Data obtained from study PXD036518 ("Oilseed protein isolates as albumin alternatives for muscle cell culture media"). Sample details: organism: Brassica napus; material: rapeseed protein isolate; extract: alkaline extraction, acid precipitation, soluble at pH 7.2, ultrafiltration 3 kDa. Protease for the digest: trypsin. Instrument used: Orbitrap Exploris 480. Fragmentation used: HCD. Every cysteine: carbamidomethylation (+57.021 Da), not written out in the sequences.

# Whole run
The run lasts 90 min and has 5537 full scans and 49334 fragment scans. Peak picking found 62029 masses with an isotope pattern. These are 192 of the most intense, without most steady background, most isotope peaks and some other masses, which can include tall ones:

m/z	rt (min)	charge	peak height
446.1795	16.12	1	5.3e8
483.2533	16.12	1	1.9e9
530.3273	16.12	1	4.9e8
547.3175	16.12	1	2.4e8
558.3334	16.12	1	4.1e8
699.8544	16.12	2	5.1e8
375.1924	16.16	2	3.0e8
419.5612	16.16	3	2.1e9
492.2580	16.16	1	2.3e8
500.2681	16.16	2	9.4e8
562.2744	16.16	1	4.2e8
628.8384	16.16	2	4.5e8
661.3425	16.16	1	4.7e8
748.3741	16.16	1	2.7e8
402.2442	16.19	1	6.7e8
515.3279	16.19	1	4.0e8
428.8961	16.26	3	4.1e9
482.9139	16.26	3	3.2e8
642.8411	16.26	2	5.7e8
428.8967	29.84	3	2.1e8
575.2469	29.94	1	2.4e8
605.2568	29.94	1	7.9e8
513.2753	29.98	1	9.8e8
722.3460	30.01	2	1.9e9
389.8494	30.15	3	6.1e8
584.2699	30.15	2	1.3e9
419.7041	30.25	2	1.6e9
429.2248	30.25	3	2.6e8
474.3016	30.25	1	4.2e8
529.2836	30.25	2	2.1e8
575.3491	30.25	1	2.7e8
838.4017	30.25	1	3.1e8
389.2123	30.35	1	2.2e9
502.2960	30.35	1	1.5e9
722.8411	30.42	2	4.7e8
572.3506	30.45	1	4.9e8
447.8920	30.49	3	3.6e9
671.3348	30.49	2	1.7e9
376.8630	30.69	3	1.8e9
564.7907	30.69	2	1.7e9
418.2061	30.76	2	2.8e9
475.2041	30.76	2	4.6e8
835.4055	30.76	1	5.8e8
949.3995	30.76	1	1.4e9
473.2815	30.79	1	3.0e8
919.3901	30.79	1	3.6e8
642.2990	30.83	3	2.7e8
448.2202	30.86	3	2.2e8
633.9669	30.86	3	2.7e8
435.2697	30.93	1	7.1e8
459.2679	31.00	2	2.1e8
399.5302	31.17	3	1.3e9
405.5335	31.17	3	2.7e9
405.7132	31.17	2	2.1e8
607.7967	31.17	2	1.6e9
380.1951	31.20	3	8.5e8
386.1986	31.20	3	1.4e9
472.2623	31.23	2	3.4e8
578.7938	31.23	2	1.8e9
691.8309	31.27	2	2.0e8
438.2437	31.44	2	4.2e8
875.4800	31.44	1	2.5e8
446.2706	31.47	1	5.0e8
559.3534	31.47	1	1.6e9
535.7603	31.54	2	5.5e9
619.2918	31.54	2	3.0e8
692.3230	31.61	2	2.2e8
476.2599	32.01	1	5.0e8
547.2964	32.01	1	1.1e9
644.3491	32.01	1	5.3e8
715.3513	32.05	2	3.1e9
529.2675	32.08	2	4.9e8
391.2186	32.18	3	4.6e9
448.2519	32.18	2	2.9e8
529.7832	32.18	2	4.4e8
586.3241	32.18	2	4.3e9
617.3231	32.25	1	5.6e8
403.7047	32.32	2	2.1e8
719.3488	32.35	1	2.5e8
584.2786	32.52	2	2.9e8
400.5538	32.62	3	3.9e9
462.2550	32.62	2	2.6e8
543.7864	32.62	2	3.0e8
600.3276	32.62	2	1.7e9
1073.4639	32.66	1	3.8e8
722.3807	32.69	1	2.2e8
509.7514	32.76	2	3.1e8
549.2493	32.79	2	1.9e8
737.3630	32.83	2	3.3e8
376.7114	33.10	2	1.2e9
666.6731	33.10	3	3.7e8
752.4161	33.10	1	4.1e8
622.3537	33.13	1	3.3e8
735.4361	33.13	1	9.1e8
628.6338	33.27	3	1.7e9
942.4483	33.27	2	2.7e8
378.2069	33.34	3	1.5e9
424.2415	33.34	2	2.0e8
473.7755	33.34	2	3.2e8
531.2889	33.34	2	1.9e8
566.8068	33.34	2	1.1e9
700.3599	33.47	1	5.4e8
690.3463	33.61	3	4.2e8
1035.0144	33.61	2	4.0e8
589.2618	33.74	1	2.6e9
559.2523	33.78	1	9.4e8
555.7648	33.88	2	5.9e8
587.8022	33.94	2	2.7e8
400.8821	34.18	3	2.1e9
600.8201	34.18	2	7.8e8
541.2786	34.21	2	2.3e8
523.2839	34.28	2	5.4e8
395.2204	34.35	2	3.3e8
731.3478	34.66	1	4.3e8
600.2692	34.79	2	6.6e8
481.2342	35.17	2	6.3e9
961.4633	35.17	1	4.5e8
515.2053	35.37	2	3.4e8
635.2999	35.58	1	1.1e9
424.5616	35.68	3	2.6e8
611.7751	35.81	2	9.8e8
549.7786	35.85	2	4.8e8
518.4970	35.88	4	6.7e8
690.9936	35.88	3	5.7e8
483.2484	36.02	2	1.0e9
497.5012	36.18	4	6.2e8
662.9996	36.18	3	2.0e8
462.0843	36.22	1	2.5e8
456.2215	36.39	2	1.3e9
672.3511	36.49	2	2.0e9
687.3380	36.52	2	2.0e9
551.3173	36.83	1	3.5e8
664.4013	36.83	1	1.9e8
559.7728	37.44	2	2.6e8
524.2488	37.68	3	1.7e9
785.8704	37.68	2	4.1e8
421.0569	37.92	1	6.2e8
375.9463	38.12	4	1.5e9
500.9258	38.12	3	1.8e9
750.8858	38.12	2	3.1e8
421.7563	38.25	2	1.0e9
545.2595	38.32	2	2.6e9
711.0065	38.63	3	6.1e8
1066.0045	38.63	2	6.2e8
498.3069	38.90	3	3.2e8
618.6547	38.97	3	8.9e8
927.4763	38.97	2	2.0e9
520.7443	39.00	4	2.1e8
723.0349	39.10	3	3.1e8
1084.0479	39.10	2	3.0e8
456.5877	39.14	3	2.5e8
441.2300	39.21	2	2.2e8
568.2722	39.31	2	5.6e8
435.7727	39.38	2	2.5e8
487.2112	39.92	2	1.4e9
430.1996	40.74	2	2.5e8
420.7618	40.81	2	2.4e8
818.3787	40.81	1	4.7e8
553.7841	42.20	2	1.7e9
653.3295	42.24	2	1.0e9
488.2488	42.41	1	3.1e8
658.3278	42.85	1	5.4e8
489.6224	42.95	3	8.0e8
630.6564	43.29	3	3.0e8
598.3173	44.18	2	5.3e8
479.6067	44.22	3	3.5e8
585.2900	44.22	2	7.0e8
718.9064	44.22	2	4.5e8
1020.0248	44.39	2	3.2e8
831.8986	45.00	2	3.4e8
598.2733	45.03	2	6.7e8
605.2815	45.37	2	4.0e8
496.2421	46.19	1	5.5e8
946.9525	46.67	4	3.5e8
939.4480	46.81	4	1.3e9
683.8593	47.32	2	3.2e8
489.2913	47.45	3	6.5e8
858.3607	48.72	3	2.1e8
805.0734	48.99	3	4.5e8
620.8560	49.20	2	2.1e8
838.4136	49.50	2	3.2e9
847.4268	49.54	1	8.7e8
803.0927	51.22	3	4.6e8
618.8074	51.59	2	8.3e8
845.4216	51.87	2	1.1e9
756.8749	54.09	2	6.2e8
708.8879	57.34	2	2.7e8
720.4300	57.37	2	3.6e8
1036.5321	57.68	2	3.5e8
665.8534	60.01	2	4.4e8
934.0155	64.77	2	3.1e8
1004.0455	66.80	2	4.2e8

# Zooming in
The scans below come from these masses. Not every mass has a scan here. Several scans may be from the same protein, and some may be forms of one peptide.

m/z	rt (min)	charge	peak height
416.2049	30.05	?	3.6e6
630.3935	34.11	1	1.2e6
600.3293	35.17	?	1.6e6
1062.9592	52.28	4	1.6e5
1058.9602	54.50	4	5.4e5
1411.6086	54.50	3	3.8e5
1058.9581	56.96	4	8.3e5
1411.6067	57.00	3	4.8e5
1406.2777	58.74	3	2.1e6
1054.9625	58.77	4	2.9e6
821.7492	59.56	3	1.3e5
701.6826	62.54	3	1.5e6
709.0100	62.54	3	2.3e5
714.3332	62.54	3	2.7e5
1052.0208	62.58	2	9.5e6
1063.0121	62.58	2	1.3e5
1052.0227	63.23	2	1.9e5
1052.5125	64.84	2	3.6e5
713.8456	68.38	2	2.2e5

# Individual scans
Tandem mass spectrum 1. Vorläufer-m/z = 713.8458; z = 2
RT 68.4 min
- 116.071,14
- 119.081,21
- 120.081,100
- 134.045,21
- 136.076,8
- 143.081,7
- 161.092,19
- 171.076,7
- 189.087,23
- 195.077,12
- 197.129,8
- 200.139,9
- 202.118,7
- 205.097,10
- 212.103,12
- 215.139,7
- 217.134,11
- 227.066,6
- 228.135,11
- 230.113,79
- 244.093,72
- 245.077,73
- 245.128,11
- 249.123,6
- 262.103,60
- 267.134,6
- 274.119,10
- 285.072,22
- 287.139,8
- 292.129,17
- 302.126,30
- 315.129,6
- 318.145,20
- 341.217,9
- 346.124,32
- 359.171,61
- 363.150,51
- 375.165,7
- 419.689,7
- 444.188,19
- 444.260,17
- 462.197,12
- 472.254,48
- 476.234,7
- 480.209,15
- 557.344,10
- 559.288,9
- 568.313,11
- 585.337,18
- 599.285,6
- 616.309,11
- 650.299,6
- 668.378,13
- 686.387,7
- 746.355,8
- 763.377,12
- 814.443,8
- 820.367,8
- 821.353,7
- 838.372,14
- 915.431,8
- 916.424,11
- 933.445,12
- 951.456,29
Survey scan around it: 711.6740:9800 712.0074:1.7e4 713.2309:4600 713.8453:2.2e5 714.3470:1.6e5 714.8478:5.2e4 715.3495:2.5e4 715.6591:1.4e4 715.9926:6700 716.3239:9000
Ions assigned:
ion	m/z
F immonium	120.081
int. TQ	230.113
y2-17	245.077
y2-18	244.093
int. PFN	359.171
y2	262.103
y3	363.150
int. PFNL	472.254
y3-17	346.124
b9	951.456
b2	189.087
y1	134.045
b3-18	318.145
a2	161.092
int. PFNLL	585.337
int. FGS	292.129
b5	480.209
b8	838.372
b9-18	933.445
b5-18	462.197
int. TQ-18	212.103
int. NL	228.135
int. PF-28	217.134
int. PF	245.128
int. FG	205.097
int. FGS-18	274.119
int. NL-28	200.139
int. NLL	341.217
b8-18	820.367
int. LT-18	197.129
int. LT	215.139
b2-18	171.076
y4	476.234
int. PFNLLT	686.387
int. TQ-28	202.118
b4-18	375.165
b8-17	821.353
int. TF	249.123
Rank 1: STFGSPFNLLTQD
Est. probability: 99%

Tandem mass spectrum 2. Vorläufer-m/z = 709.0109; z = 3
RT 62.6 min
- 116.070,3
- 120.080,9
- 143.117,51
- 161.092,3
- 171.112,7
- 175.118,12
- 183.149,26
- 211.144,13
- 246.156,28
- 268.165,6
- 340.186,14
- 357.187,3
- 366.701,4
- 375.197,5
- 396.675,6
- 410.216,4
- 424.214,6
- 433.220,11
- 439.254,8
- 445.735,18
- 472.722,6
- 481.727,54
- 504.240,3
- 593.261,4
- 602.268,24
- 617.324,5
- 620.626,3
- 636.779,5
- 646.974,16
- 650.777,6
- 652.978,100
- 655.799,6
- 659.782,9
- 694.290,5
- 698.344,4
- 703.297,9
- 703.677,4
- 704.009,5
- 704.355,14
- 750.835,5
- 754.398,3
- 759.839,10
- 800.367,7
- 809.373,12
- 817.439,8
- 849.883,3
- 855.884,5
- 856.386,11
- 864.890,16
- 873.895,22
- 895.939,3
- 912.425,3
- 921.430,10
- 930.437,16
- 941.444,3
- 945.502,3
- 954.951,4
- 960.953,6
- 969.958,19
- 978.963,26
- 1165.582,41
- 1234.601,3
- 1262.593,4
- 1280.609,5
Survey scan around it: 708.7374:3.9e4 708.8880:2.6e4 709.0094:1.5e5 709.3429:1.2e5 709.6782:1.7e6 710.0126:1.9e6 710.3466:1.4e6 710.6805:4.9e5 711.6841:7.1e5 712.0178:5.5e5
Ions assigned: nothing assigned
Rank 1: unknown

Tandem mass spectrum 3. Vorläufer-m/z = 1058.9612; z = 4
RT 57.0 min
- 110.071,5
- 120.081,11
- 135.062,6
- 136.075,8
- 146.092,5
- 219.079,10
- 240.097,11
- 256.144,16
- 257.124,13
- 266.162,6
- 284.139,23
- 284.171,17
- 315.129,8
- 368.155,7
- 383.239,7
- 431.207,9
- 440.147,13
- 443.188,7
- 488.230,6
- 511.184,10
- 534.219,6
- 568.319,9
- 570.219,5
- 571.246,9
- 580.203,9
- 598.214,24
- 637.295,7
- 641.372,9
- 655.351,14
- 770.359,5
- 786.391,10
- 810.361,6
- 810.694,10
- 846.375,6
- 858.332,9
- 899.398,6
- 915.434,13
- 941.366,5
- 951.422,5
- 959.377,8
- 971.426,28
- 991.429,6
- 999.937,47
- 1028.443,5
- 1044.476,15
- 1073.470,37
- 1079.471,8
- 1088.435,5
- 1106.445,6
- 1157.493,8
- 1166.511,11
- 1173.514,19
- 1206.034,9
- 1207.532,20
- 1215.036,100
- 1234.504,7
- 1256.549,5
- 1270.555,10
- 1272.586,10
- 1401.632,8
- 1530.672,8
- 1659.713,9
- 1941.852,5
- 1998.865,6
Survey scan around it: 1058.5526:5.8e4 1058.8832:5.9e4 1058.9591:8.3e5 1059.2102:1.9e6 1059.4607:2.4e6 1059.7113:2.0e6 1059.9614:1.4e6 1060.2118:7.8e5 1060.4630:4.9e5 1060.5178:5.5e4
Ions assigned:
ion	m/z
y21^2+	1215.036
y18^2+	999.937
y19^2+	1073.470
y17^2+	971.426
b5	598.214
int. PW	284.139
y10	1173.514
y2	284.171
int. PW-28	256.144
y9	1044.476
y6	655.351
int. QQ	257.124
b3	440.147
y8	915.434
y20^2+	1166.511
F immonium	120.081
y11	1272.586
y7	786.391
y22-17^2+	1270.555
y21^3+ isotope	810.694
int. M(ox)A	219.079
b4	511.184
y14	1659.713
y5	568.319
b7	858.332
int. PWF	431.207
b5-18	580.203
y21-18^2+	1206.034
y13	1530.672
y12	1401.632
int. QGE	315.129
b8	959.377
Y immonium	136.075
b10	1234.504
int. PYTFQ	637.295
y3	383.239
int. QGEQ	443.188
y18-17^2+	991.429
y21^3+	810.361
b9	1106.445
b5-64	534.219
y18	1998.865
int. PWFG	488.230
y2-18	266.162
H immonium	110.071
a5	570.219
b8-18	941.366
y17	1941.852
b9-18	1088.435
Rank 1: YEM(ox)ASPYTFQGEQQQPWFGPGQEEEVEEEMSGQVHK
Est. probability: 99%

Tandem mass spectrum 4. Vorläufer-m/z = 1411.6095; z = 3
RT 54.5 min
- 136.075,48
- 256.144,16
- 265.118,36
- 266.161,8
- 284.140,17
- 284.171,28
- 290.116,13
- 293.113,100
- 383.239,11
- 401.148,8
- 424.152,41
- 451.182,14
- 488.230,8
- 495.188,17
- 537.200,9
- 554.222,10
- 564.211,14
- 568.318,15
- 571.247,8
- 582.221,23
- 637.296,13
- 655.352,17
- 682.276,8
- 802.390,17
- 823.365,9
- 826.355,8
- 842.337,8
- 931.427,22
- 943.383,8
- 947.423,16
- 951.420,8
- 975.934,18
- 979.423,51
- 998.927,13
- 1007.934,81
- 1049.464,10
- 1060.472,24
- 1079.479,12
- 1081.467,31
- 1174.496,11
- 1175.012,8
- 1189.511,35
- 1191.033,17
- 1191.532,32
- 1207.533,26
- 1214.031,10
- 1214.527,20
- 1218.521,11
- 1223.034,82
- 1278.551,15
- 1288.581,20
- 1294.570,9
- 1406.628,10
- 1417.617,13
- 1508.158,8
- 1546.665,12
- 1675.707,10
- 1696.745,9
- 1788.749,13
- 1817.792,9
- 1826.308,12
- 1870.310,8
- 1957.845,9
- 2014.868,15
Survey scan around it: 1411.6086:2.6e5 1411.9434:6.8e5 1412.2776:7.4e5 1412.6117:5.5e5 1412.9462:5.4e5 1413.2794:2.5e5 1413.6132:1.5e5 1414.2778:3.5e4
The same neutral mass as scan 3, at another charge, but 2 min earlier. A modification may sit on another residue here, which would move the fragments between the two sites. Recurring here: scan 3's y2, y3, y5 and y6.
Ions assigned:
ion	m/z
b2	293.113
y21^2+	1223.034
y18^2+	1007.934
y17^2+	979.423
Y immonium	136.075
b3	424.152
a2	265.118
y10	1189.511
y21-64^2+ isotope	1191.532
y19^2+	1081.467
y2	284.171
y9	1060.472
b5	582.221
y8	931.427
y11	1288.581
y21-17^2+	1214.527
y18-64^2+	975.934
y6	655.352
y21-64^2+	1191.033
int. PW	284.140
y7	802.390
b4	495.188
int. PW-28	256.144
y17-64^2+	947.423
y22-17^2+	1278.551
y18	2014.868
y5	568.318
b5-18	564.211
b15	1788.749
int. MAS	290.116
int. PYTFQ	637.296
y12	1417.617
y18-18^2+	998.927
y31^2+	1826.308
y13	1546.665
y3	383.239
b10	1218.521
a5	554.222
y21-18^2+	1214.031
y19-64^2+	1049.464
y14	1675.707
y31-17^2+	1817.792
y17	1957.845
y2-18	266.161
int. PWFG	488.230
b7	842.337
y26^2+	1508.158
b8	943.383
Rank 1: YEMASPYTFQGEQQQPWFGPGQEEEVEEEM(ox)SGQVHK
Est. probability: 99%

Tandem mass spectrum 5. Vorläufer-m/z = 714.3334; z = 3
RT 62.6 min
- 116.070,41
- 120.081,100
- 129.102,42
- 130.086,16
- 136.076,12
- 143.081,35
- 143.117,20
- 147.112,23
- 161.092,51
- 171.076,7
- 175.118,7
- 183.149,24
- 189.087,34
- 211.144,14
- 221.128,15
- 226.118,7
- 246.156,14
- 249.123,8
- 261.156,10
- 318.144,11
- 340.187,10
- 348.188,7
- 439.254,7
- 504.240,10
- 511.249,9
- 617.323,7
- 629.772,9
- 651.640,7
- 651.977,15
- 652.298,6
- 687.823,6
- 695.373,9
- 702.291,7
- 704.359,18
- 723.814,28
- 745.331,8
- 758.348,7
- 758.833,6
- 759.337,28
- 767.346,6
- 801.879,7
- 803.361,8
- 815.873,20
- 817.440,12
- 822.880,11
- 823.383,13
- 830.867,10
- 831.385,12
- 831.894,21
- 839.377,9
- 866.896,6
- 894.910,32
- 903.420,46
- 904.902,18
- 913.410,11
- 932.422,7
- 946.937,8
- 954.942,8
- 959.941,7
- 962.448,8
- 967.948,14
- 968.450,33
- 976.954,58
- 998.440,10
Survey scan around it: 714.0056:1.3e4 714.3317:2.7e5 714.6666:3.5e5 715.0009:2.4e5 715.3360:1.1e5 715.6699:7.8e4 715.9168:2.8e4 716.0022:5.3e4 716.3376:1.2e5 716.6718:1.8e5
Ions assigned:
ion	m/z
F immonium	120.081
y17^2+	976.954
a2	161.092
y16^2+	903.420
y1-18	129.102
b2	189.087
y17-17^2+	968.450
y16-17^2+	894.910
y1	147.112
y14^2+ isotope	831.894
y1-17	130.086
int. TF-28	221.128
y17^3+ isotope	651.977
y17-18^2+	967.948
y14-17^2+ isotope	823.383
y14^2+	831.385
Y immonium	136.076
y14-17^2+	822.880
b3-18	318.144
y2	261.156
y4	511.249
y6	695.373
int. TF	249.123
y17^3+	651.640
y3	348.188
b2-18	171.076
Rank 1: STFGSPFNLLTQDAIYSNK plus a calcium ion in place of two protons (+37.947 Da), site not determined
Est. probability: 40%

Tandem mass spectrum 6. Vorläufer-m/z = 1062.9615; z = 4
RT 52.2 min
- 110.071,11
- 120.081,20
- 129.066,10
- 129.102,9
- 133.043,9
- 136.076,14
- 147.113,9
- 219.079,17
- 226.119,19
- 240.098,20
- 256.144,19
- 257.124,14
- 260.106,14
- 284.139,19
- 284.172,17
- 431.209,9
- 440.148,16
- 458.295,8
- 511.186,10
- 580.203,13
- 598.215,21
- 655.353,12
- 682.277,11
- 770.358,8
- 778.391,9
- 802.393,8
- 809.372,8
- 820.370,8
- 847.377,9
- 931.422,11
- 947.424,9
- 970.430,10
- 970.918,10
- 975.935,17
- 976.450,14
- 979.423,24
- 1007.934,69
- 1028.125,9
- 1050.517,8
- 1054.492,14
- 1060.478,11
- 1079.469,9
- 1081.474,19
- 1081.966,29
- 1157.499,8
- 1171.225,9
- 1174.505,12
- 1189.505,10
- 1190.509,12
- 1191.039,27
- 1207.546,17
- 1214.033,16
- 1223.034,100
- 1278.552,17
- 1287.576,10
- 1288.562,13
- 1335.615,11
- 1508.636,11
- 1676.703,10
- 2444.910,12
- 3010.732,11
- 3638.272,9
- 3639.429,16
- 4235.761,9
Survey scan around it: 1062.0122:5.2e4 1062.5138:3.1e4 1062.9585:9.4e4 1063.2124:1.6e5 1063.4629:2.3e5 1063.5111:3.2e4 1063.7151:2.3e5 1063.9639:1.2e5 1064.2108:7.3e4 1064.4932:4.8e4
Compared with scan 3, the neutral mass is about 16.00 Da heavier. Shared peaks include that scan's b3, b4, b5, y2 and y6. Shifted by that mass: scan 3's y7 to 802.393, y8 to 931.422, y9 to 1060.478, y10 to 1189.505, y11 to 1288.562.
Ions assigned:
ion	m/z
y21^2+	1223.034
y18^2+	1007.934
y21-64^2+	1191.039
y17^2+	979.423
b5	598.215
F immonium	120.081
int. QP	226.119
y19^2+	1081.474
int. PW	284.139
int. PW-28	256.144
y2	284.172
int. M(ox)A	219.079
y22-17^2+	1278.552
y18-64^2+	975.935
y21-18^2+	1214.033
b3	440.148
Y immonium	136.076
int. QQ	257.124
y11	1288.562
b5-18	580.203
y6	655.353
y10 isotope	1190.509
y20^2+	1174.505
y8	931.422
H immonium	110.071
y9	1060.478
b14	1676.703
y10	1189.505
b4	511.186
y17-17^2+	970.918
y17-18^2+	970.430
y1-18	129.102
int. PWF	431.209
y1	147.113
y17-64^2+	947.424
y7	802.393
Rank 1: YEM(ox)ASPYTFQGEQQQPWFGPGQEEEVEEEM(ox)SGQVHK
Est. probability: 90%

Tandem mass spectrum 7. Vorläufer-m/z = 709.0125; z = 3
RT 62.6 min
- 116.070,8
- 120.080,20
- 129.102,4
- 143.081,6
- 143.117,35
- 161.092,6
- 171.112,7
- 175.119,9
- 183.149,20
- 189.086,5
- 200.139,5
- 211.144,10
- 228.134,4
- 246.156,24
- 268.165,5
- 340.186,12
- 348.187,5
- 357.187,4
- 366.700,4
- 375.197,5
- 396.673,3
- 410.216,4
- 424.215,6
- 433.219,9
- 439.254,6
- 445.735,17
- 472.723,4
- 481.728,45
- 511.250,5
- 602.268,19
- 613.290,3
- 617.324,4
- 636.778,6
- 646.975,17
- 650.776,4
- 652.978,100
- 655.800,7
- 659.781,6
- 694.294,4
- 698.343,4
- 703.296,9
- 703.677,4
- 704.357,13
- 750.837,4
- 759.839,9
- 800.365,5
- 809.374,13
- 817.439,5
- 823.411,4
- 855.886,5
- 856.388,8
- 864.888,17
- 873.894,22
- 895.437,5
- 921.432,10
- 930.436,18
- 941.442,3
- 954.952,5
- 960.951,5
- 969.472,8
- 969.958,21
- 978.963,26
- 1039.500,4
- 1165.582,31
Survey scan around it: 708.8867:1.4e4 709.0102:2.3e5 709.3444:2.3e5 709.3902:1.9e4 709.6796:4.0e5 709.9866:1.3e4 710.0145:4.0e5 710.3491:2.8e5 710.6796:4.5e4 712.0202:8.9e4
Ions assigned:
ion	m/z
b11	1165.582
F immonium	120.080
a2	161.092
b2	189.086
y4	511.250
y16^2+	895.437
y3	348.187
y1-18	129.102
y14^2+	823.411
Rank 1: STFGSPFNLLTQDAIYSNK plus a sodium ion in place of a proton (+21.982 Da), site not determined
Est. probability: 40%

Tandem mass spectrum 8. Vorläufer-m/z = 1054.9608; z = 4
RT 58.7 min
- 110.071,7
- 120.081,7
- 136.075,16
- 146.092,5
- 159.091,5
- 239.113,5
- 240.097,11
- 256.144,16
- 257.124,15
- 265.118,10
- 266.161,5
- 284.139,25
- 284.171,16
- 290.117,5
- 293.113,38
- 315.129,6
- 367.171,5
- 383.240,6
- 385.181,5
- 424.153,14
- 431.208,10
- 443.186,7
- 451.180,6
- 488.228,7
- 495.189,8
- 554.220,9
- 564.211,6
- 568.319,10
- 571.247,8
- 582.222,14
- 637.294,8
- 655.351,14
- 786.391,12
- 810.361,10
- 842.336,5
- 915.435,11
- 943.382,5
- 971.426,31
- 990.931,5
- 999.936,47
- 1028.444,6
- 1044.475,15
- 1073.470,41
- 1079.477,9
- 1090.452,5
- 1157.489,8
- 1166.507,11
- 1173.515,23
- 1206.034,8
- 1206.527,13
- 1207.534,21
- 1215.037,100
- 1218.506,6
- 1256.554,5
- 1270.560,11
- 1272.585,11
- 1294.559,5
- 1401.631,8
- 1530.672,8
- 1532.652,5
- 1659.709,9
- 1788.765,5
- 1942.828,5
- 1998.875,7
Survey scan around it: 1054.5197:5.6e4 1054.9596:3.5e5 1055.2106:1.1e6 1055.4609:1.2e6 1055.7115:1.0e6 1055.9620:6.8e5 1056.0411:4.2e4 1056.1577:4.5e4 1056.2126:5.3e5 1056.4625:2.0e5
Compared with scan 4, this peptide measures about 15.99 Da lighter. The peaks in common include scan 4's b7, b8, b10, b15, y2, y3, y5 and y6. Moved by the same mass: scan 4's y7 to 786.391, y8 to 915.435, y9 to 1044.475, y10 to 1173.515, y11 to 1272.585.
Ions assigned:
ion	m/z
y21^2+	1215.037
y18^2+	999.936
y19^2+	1073.470
b2	293.113
y17^2+	971.426
int. PW	284.139
y10	1173.515
int. PW-28	256.144
Y immonium	136.075
y2	284.171
y9	1044.475
int. QQ	257.124
y6	655.351
b3	424.153
b5	582.222
y21-17^2+	1206.527
y7	786.391
y22-17^2+	1270.560
y11	1272.585
y20^2+	1166.507
y8	915.435
a2	265.118
y5	568.319
y21^3+	810.361
int. PWF	431.208
y14	1659.709
y13	1530.672
b4	495.189
int. PYTFQ	637.294
y21-18^2+	1206.034
y12	1401.631
y18	1998.875
F immonium	120.081
int. PWFG	488.228
int. QGEQ	443.186
H immonium	110.071
b5-18	564.211
int. QGE	315.129
b10	1218.506
y3	383.240
int. MAS	290.117
W immonium	159.091
b7	842.336
b15	1788.765
y18-18^2+	990.931
y2-18	266.161
b9	1090.452
b8	943.382
y7-17^2+	385.181
Rank 1: YEMASPYTFQGEQQQPWFGPGQEEEVEEEMSGQVHK
Est. probability: 99%

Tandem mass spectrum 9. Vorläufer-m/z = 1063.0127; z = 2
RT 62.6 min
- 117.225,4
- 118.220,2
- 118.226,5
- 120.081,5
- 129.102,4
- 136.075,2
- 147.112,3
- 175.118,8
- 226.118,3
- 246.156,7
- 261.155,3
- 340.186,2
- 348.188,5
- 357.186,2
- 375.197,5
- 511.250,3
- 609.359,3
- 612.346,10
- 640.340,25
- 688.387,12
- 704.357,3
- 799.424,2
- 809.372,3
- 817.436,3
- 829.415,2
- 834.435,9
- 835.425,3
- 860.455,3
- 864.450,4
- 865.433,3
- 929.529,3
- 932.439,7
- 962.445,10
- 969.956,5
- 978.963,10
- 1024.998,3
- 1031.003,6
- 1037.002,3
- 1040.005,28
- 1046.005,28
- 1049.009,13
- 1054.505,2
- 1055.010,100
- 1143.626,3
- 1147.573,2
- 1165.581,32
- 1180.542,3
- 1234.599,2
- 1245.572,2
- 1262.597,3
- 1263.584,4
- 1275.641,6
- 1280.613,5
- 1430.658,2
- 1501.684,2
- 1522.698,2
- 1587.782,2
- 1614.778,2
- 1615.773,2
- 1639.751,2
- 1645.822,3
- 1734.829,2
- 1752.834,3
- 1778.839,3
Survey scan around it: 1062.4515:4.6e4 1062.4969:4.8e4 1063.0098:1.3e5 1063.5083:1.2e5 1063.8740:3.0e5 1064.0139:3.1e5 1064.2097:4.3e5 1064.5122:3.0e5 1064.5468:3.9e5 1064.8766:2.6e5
Ions assigned:
ion	m/z
b11	1165.581
b12-18	1275.641
F immonium	120.081
y3	348.188
y1-18	129.102
y14	1645.822
y1	147.112
y4	511.250
y2	261.155
b15 isotope	1615.773
b13	1430.658
Y immonium	136.075
p-17^2+	1054.505
b15	1614.778
b11-18	1147.573
b14	1501.684
Rank 1: STFGSPFNLLTQDAIYSNK with a sodium ion in place of a proton (+21.982 Da); the site is not settled
Est. probability: 40%

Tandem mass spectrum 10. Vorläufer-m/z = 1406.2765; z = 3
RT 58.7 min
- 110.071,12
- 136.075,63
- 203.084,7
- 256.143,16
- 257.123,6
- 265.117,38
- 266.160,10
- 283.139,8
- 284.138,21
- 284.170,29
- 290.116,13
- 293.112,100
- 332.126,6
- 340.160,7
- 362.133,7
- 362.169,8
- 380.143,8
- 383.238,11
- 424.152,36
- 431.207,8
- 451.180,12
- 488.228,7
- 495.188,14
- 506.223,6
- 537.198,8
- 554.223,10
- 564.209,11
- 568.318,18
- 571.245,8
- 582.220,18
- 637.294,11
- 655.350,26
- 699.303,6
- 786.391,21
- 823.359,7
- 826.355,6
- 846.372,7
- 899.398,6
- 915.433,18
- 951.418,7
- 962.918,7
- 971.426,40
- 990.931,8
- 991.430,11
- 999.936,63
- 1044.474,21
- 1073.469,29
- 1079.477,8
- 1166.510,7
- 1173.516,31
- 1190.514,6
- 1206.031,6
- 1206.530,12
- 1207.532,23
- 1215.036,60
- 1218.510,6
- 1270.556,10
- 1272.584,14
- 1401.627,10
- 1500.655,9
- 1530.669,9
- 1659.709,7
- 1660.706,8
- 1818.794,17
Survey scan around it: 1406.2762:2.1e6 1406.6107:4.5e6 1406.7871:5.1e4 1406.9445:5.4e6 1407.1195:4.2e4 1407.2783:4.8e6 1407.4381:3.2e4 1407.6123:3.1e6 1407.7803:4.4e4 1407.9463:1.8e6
The same neutral mass as scan 8, at another charge and at about the same time. Shared peaks include that scan's y12, y13, y14, y17^2+, y18^2+, y19^2+, y20^2+ and y21^2+.
Ions assigned:
ion	m/z
b2	293.112
y18^2+	999.936
Y immonium	136.075
y21^2+	1215.036
y17^2+	971.426
a2	265.117
b3	424.152
y10	1173.516
y2	284.170
y19^2+	1073.469
y6	655.350
int. PW	284.138
y7	786.391
y9	1044.474
b5	582.220
y8	915.433
y5	568.318
int. PW-28	256.143
b4	495.188
y11	1272.584
int. MAS	290.116
y21-17^2+	1206.530
H immonium	110.071
y3	383.238
y18-17^2+	991.430
int. PYTFQ	637.294
b5-18	564.209
y2-18	266.160
a5	554.223
y22-17^2+	1270.556
y12	1401.627
y13	1530.669
y14 isotope	1660.706
int. PWF	431.207
y18-18^2+	990.931
int. PYT	362.169
int. PGQ	283.139
y14	1659.709
y20^2+	1166.510
int. GPGQ	340.160
y17-17^2+	962.918
int. MA	203.084
int. PWFG	488.228
y21-18^2+	1206.031
int. QQ	257.123
b10	1218.510
a10	1190.514
int. EMA	332.126
Rank 1: YEMASPYTFQGEQQQPWFGPGQEEEVEEEMSGQVHK
Est. probability: 99%

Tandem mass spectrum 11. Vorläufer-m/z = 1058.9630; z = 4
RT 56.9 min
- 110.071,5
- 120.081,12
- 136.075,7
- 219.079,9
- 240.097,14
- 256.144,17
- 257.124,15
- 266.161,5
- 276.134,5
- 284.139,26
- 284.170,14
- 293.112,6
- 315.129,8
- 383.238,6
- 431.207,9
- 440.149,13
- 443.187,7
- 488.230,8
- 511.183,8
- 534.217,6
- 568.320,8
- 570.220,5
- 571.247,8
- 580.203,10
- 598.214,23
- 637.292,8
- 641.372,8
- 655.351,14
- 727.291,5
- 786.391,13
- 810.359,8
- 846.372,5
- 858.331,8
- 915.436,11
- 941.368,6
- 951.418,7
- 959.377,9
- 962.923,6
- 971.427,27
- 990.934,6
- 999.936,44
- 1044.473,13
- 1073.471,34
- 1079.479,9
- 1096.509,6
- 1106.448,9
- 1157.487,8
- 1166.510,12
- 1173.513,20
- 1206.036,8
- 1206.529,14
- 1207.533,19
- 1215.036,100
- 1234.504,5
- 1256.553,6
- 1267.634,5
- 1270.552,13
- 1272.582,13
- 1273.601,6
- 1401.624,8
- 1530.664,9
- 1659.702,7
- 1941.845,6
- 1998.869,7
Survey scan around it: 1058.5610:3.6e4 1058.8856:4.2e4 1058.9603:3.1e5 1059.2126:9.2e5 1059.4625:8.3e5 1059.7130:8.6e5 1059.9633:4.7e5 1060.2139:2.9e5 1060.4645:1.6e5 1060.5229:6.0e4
Same precursor as scan 3 and at about the same time. Shared peaks include that scan's y17, y17^2+, y18, y18^2+, y19^2+, y20^2+, y21^2+ and y21^3+.
Ions assigned:
ion	m/z
y21^2+	1215.036
y18^2+	999.936
y19^2+	1073.471
y17^2+	971.427
int. PW	284.139
b5	598.214
y10	1173.513
int. PW-28	256.144
int. QQ	257.124
y6	655.351
y2	284.170
y21-17^2+	1206.529
y22-17^2+	1270.552
y9	1044.473
b3	440.149
y7	786.391
y11	1272.582
F immonium	120.081
y20^2+	1166.510
y8	915.436
b5-18	580.203
int. PWF	431.207
y13	1530.664
b9	1106.448
int. M(ox)A	219.079
b8	959.377
b7	858.331
y5	568.320
b4	511.183
y21^3+	810.359
y21-18^2+	1206.036
int. PWFG	488.230
int. PYTFQ	637.292
y12	1401.624
int. QGE	315.129
int. QGEQ	443.187
Y immonium	136.075
y18	1998.869
y14	1659.702
b8-18	941.368
y17	1941.845
b2	293.112
b5-64	534.217
y18-18^2+	990.934
y3	383.238
b10	1234.504
a5	570.220
H immonium	110.071
int. FQ	276.134
y2-18	266.161
Rank 1: YEM(ox)ASPYTFQGEQQQPWFGPGQEEEVEEEMSGQVHK
Est. probability: 99%

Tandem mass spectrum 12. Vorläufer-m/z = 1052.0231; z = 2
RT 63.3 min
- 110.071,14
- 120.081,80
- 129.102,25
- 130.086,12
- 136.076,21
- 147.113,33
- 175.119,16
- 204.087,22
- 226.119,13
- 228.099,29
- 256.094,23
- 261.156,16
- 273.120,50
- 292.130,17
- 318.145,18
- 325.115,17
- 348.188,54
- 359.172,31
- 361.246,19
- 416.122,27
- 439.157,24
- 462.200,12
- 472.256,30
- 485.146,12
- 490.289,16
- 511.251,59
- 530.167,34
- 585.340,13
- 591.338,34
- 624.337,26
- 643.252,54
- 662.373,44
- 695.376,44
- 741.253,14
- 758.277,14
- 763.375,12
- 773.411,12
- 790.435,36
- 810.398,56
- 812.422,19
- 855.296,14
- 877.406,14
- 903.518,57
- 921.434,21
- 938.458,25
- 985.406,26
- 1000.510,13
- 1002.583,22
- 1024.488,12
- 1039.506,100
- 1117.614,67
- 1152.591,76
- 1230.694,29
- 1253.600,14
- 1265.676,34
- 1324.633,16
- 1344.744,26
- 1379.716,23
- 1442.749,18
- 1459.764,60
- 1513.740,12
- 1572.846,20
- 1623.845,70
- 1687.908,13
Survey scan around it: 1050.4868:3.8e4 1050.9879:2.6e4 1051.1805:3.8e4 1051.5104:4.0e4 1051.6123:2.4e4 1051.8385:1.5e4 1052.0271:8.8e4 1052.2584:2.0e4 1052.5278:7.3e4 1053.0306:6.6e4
Relative to scan 1, the neutral mass is about 676.35 Da heavier. Moved by the same mass: that scan's y1 to 810.398 (y7 here), y2 to 938.458 (y8 here), y3 to 1039.506 (y9 here), y4 to 1152.591 (y10 here).
Ions assigned:
ion	m/z
y9	1039.506
F immonium	120.081
y10	1152.591
y14	1623.845
y4	511.251
y7	810.398
y3	348.188
y6	695.376
y11	1265.676
y1	147.113
int. PFN	359.172
int. PFNL	472.256
y5	624.337
y8	938.458
y1-18	129.102
y12	1379.716
y8-17	921.434
Y immonium	136.076
y14^2+	812.422
b3-18	318.145
int. FGS	292.130
y2	261.156
int. PFNLL	585.340
y1-17	130.086
b5-18	462.200
Rank 1: STFGSPFNLLTQDAIYSNK
Est. probability: 99%

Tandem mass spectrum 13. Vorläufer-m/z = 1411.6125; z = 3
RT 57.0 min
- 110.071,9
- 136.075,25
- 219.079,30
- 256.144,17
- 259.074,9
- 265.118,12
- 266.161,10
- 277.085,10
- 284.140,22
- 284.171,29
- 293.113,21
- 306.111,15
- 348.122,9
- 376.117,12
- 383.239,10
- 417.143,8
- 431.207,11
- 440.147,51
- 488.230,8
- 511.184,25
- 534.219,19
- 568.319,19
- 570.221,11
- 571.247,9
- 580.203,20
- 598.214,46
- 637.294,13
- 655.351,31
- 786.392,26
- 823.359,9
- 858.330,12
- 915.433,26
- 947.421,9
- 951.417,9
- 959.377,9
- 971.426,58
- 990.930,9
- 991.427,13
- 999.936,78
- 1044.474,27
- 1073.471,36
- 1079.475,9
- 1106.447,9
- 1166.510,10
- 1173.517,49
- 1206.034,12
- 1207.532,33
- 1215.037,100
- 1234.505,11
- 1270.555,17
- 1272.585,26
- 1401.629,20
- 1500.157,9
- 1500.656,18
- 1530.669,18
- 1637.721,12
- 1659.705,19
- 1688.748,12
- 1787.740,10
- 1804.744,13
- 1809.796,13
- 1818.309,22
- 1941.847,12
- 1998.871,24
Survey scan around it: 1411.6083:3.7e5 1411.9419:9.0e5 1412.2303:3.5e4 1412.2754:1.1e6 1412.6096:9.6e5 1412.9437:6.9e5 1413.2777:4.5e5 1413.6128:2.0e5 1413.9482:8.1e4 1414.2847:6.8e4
Same neutral mass as scan 3, in a different charge state and at about the same time. Recurring here: scan 3's y14, y17, y17^2+, y18, y18^2+, y19^2+, y20^2+ and y21^2+.
Ions assigned:
ion	m/z
y21^2+	1215.037
y18^2+	999.936
y17^2+	971.426
b3	440.147
y10	1173.517
b5	598.214
y19^2+	1073.471
y6	655.351
int. M(ox)A	219.079
y2	284.171
y9	1044.474
y7	786.392
y8	915.433
y11	1272.585
b4	511.184
Y immonium	136.075
y18	1998.871
int. PW	284.140
y31^2+	1818.309
b2	293.113
b5-18	580.203
y12	1401.629
y5	568.319
b5-64	534.219
y14	1659.705
y13	1530.669
y26^2+ isotope	1500.656
int. PW-28	256.144
y22-17^2+	1270.555
int. M(ox)AS	306.111
y18-17^2+	991.427
y31-17^2+	1809.796
b15	1804.744
int. PYTFQ	637.294
y21-18^2+	1206.034
a2	265.118
y17	1941.847
y28^2+	1637.721
b7	858.330
a5	570.221
b10	1234.505
int. PWF	431.207
y20^2+	1166.510
y2-18	266.161
int. EM(ox)	277.085
y3	383.239
y18-18^2+	990.930
b8	959.377
int. EM(ox)-18	259.074
b9	1106.447
y26^2+	1500.157
int. EM(ox)A	348.122
H immonium	110.071
int. PWFG	488.230
Rank 1: YEM(ox)ASPYTFQGEQQQPWFGPGQEEEVEEEMSGQVHK
Est. probability: 99%

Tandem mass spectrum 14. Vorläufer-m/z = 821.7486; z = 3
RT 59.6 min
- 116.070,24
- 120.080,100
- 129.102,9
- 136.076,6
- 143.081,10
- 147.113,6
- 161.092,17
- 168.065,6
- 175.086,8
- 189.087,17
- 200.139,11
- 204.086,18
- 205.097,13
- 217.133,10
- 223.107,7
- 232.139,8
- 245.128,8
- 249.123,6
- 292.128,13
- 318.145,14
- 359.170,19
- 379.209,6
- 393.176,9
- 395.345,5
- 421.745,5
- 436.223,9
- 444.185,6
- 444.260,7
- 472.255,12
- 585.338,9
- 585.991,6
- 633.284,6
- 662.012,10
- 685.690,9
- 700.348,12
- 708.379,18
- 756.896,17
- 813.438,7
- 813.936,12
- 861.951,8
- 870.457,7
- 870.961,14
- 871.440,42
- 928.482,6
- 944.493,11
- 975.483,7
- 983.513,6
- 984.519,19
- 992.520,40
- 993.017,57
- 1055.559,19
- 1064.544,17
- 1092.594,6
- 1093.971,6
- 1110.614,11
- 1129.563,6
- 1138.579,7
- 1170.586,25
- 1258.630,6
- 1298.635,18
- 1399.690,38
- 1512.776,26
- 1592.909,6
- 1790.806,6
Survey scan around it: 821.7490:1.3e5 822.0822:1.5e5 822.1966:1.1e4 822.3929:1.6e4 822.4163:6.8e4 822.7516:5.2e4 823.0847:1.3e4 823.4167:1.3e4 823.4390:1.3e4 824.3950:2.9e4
Compared with scan 12, this peptide measures about 360.19 Da heavier. Shifted by that mass: scan 12's y3 to 708.379 (y6 here), y4 to 871.440 (y7 here), y5 to 984.519 (y8 here), y6 to 1055.559 (y9 here), y7 to 1170.586 (y10 here).
Ions assigned:
ion	m/z
F immonium	120.080
y17^2+ isotope	993.017
y7	871.440
y17^2+	992.520
y12	1399.690
y13	1512.776
y10	1170.586
y9	1055.559
y8	984.519
int. PFN	359.170
y6	708.379
y11	1298.635
y13^2+	756.896
b2	189.087
a2	161.092
b10	1064.544
b3-18	318.145
y15^2+ isotope	870.961
int. FG	205.097
int. FGS	292.128
y14^2+ isotope	813.936
int. PFNL	472.255
y12^2+	700.348
int. PF-28	217.133
b4	393.176
int. PFNLL	585.338
y7^2+	436.223
y15-17^2+	861.951
int. PF	245.128
y2	232.139
y15^2+	870.457
y14^2+	813.438
y17-18^2+	983.513
Y immonium	136.076
y3	379.209
y20-17^2+	1129.563
int. TF	249.123
Rank 1: STFGSPFNLLTQDAIYSNKFGR
Est. probability: 99%

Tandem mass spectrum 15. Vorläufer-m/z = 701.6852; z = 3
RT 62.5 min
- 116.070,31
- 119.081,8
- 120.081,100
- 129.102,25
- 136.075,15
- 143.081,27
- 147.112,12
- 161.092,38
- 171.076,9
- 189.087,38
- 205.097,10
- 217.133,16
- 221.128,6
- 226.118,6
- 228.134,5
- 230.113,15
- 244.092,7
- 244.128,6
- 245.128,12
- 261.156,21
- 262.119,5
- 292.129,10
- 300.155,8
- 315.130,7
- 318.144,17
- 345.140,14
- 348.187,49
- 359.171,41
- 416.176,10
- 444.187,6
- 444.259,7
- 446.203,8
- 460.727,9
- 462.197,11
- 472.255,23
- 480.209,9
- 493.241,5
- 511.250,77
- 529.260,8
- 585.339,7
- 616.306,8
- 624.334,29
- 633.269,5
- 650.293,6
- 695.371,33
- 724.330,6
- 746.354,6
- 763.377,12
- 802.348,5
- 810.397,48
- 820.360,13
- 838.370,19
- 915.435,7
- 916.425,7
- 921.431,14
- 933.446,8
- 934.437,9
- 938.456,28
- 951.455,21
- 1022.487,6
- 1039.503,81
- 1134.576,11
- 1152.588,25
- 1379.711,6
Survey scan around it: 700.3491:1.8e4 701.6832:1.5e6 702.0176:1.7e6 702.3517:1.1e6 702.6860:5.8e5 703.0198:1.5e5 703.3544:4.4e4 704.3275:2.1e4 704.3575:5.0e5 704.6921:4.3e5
Same neutral mass as scan 12, at another charge. The peaks in common include scan 12's y4, y5, y6, y7, y8, y9, y10 and y12.
Ions assigned:
ion	m/z
F immonium	120.081
y9	1039.503
y4	511.250
y3	348.187
y7	810.397
int. PFN	359.171
a2	161.092
b2	189.087
y6	695.371
y5	624.334
y8	938.456
y10	1152.588
y1-18	129.102
int. PFNL	472.255
y2	261.156
b9	951.455
b8	838.370
b3-18	318.144
int. PF-28	217.133
int. TQ	230.113
Y immonium	136.075
int. TQD	345.140
y8-17	921.431
b8-18	820.360
int. PF	245.128
y1	147.112
y10-18	1134.576
b5-18	462.197
int. TQDA	416.176
int. FGS	292.129
int. FG	205.097
b5	480.209
b9-17	934.437
y8-18^2+	460.727
b2-18	171.076
int. SPFN	446.203
int. DAI	300.155
b9-18	933.446
int. QDA	315.130
int. QD	244.092
int. PFNLL	585.339
y2-17	244.128
b7	724.330
y12	1379.711
int. NL	228.134
int. FN	262.119
y4-18	493.241
Rank 1: STFGSPFNLLTQDAIYSNK
Est. probability: 99%

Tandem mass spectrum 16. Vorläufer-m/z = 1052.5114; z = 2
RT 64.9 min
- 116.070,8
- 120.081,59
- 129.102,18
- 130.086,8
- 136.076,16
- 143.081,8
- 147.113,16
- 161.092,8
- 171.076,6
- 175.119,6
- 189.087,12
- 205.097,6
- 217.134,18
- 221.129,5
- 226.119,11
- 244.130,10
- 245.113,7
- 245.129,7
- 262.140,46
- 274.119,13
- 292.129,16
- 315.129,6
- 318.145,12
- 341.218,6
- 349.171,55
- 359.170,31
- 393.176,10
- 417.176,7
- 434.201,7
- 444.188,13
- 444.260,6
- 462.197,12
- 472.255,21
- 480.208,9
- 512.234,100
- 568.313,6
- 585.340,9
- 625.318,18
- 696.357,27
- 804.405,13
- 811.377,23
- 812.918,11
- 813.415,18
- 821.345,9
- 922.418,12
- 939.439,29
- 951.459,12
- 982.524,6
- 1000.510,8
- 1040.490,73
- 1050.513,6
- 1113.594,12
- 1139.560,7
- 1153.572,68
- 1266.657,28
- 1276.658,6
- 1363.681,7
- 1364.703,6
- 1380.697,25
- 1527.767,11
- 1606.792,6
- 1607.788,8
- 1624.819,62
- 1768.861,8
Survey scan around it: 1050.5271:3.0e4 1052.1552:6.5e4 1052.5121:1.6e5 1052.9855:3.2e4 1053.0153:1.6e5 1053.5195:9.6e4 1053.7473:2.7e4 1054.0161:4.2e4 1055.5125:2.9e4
Compared with scan 15, this peptide measures about 0.97 Da heavier. Recurring here: scan 15's b2, b5, b9 and y1. Shifted by that mass: that scan's y3 to 349.171, y4 to 512.234, y5 to 625.318, y6 to 696.357, y7 to 811.377.
Ions assigned:
ion	m/z
y4	512.234
y9	1040.490
y10	1153.572
y14	1624.819
F immonium	120.081
y3	349.171
y2	262.140
int. PFN	359.170
y8	939.439
y11	1266.657
y6	696.357
y12	1380.697
y7	811.377
int. PFNL	472.255
y1-18	129.102
y5	625.318
y14^2+ isotope	813.415
int. PF-28	217.134
y1	147.113
Y immonium	136.076
int. FGS	292.129
y14-17^2+	804.405
int. FGS-18	274.119
b9	951.459
b3-18	318.145
b5-18	462.197
y8-17	922.418
b2	189.087
y13	1527.767
y14^2+	812.918
b4	393.176
y2-18	244.130
b8-17	821.345
b5	480.208
int. PFNLL	585.340
y16	1768.861
y14-17	1607.788
a2	161.092
y1-17	130.086
y2-17	245.113
int. PF	245.129
y12-17	1363.681
int. NLL	341.218
b2-18	171.076
int. QDA	315.129
int. FG	205.097
Rank 1: STFGSPFNLLTQDAIYSN(deam)K
Est. probability: 99%

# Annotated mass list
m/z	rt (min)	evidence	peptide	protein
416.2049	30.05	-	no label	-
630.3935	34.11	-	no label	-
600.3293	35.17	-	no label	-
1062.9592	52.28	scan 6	YEM(ox)ASPYTFQGEQQQPWFGPGQEEEVEEEM(ox)SGQVHK	hypothetical protein (A0A078H9R3)
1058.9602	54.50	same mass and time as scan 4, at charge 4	YEMASPYTFQGEQQQPWFGPGQEEEVEEEM(ox)SGQVHK	hypothetical protein (A0A078H9R3)
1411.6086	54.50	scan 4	YEMASPYTFQGEQQQPWFGPGQEEEVEEEM(ox)SGQVHK	hypothetical protein (A0A078H9R3)
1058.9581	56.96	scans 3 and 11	YEM(ox)ASPYTFQGEQQQPWFGPGQEEEVEEEMSGQVHK	hypothetical protein (A0A078H9R3)
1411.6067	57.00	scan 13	YEM(ox)ASPYTFQGEQQQPWFGPGQEEEVEEEMSGQVHK	hypothetical protein (A0A078H9R3)
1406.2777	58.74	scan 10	YEMASPYTFQGEQQQPWFGPGQEEEVEEEMSGQVHK	hypothetical protein (A0A078H9R3)
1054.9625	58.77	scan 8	YEMASPYTFQGEQQQPWFGPGQEEEVEEEMSGQVHK	hypothetical protein (A0A078H9R3)
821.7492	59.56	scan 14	STFGSPFNLLTQDAIYSNKFGR	hypothetical protein (A0A078H9R3)
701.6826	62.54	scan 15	STFGSPFNLLTQDAIYSNK	hypothetical protein (A0A078H9R3)
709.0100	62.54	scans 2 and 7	STFGSPFNLLTQDAIYSNK and a sodium ion in place of a proton (+21.982 Da), position not fixed by the fragments (only a guess)	hypothetical protein (A0A078H9R3), if the peptide is right
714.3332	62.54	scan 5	STFGSPFNLLTQDAIYSNK + a calcium ion in place of two protons (+37.947 Da) (site open) (only a guess)	hypothetical protein (A0A078H9R3), if the peptide is right
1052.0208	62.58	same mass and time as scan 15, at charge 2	STFGSPFNLLTQDAIYSNK	hypothetical protein (A0A078H9R3)
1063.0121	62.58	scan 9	STFGSPFNLLTQDAIYSNK and a sodium ion in place of a proton (+21.982 Da), position not fixed by the fragments (only a guess)	hypothetical protein (A0A078H9R3), if the peptide is right
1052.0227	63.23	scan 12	STFGSPFNLLTQDAIYSNK	hypothetical protein (A0A078H9R3)
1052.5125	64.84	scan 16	STFGSPFNLLTQDAIYSN(deam)K	hypothetical protein (A0A078H9R3)
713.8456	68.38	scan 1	STFGSPFNLLTQD	hypothetical protein (A0A078H9R3)

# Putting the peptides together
- Scans 1, 3, 4, 6, 8, 10, 11, 12, 13, 14, 15 and 16: 4 peptides of hypothetical protein (BnaA01g24560D, A0A078H9R3). These scans cover residues 270-291 and 342-377 of its 486 residues. Scans 5, 7 and 9 may belong here too.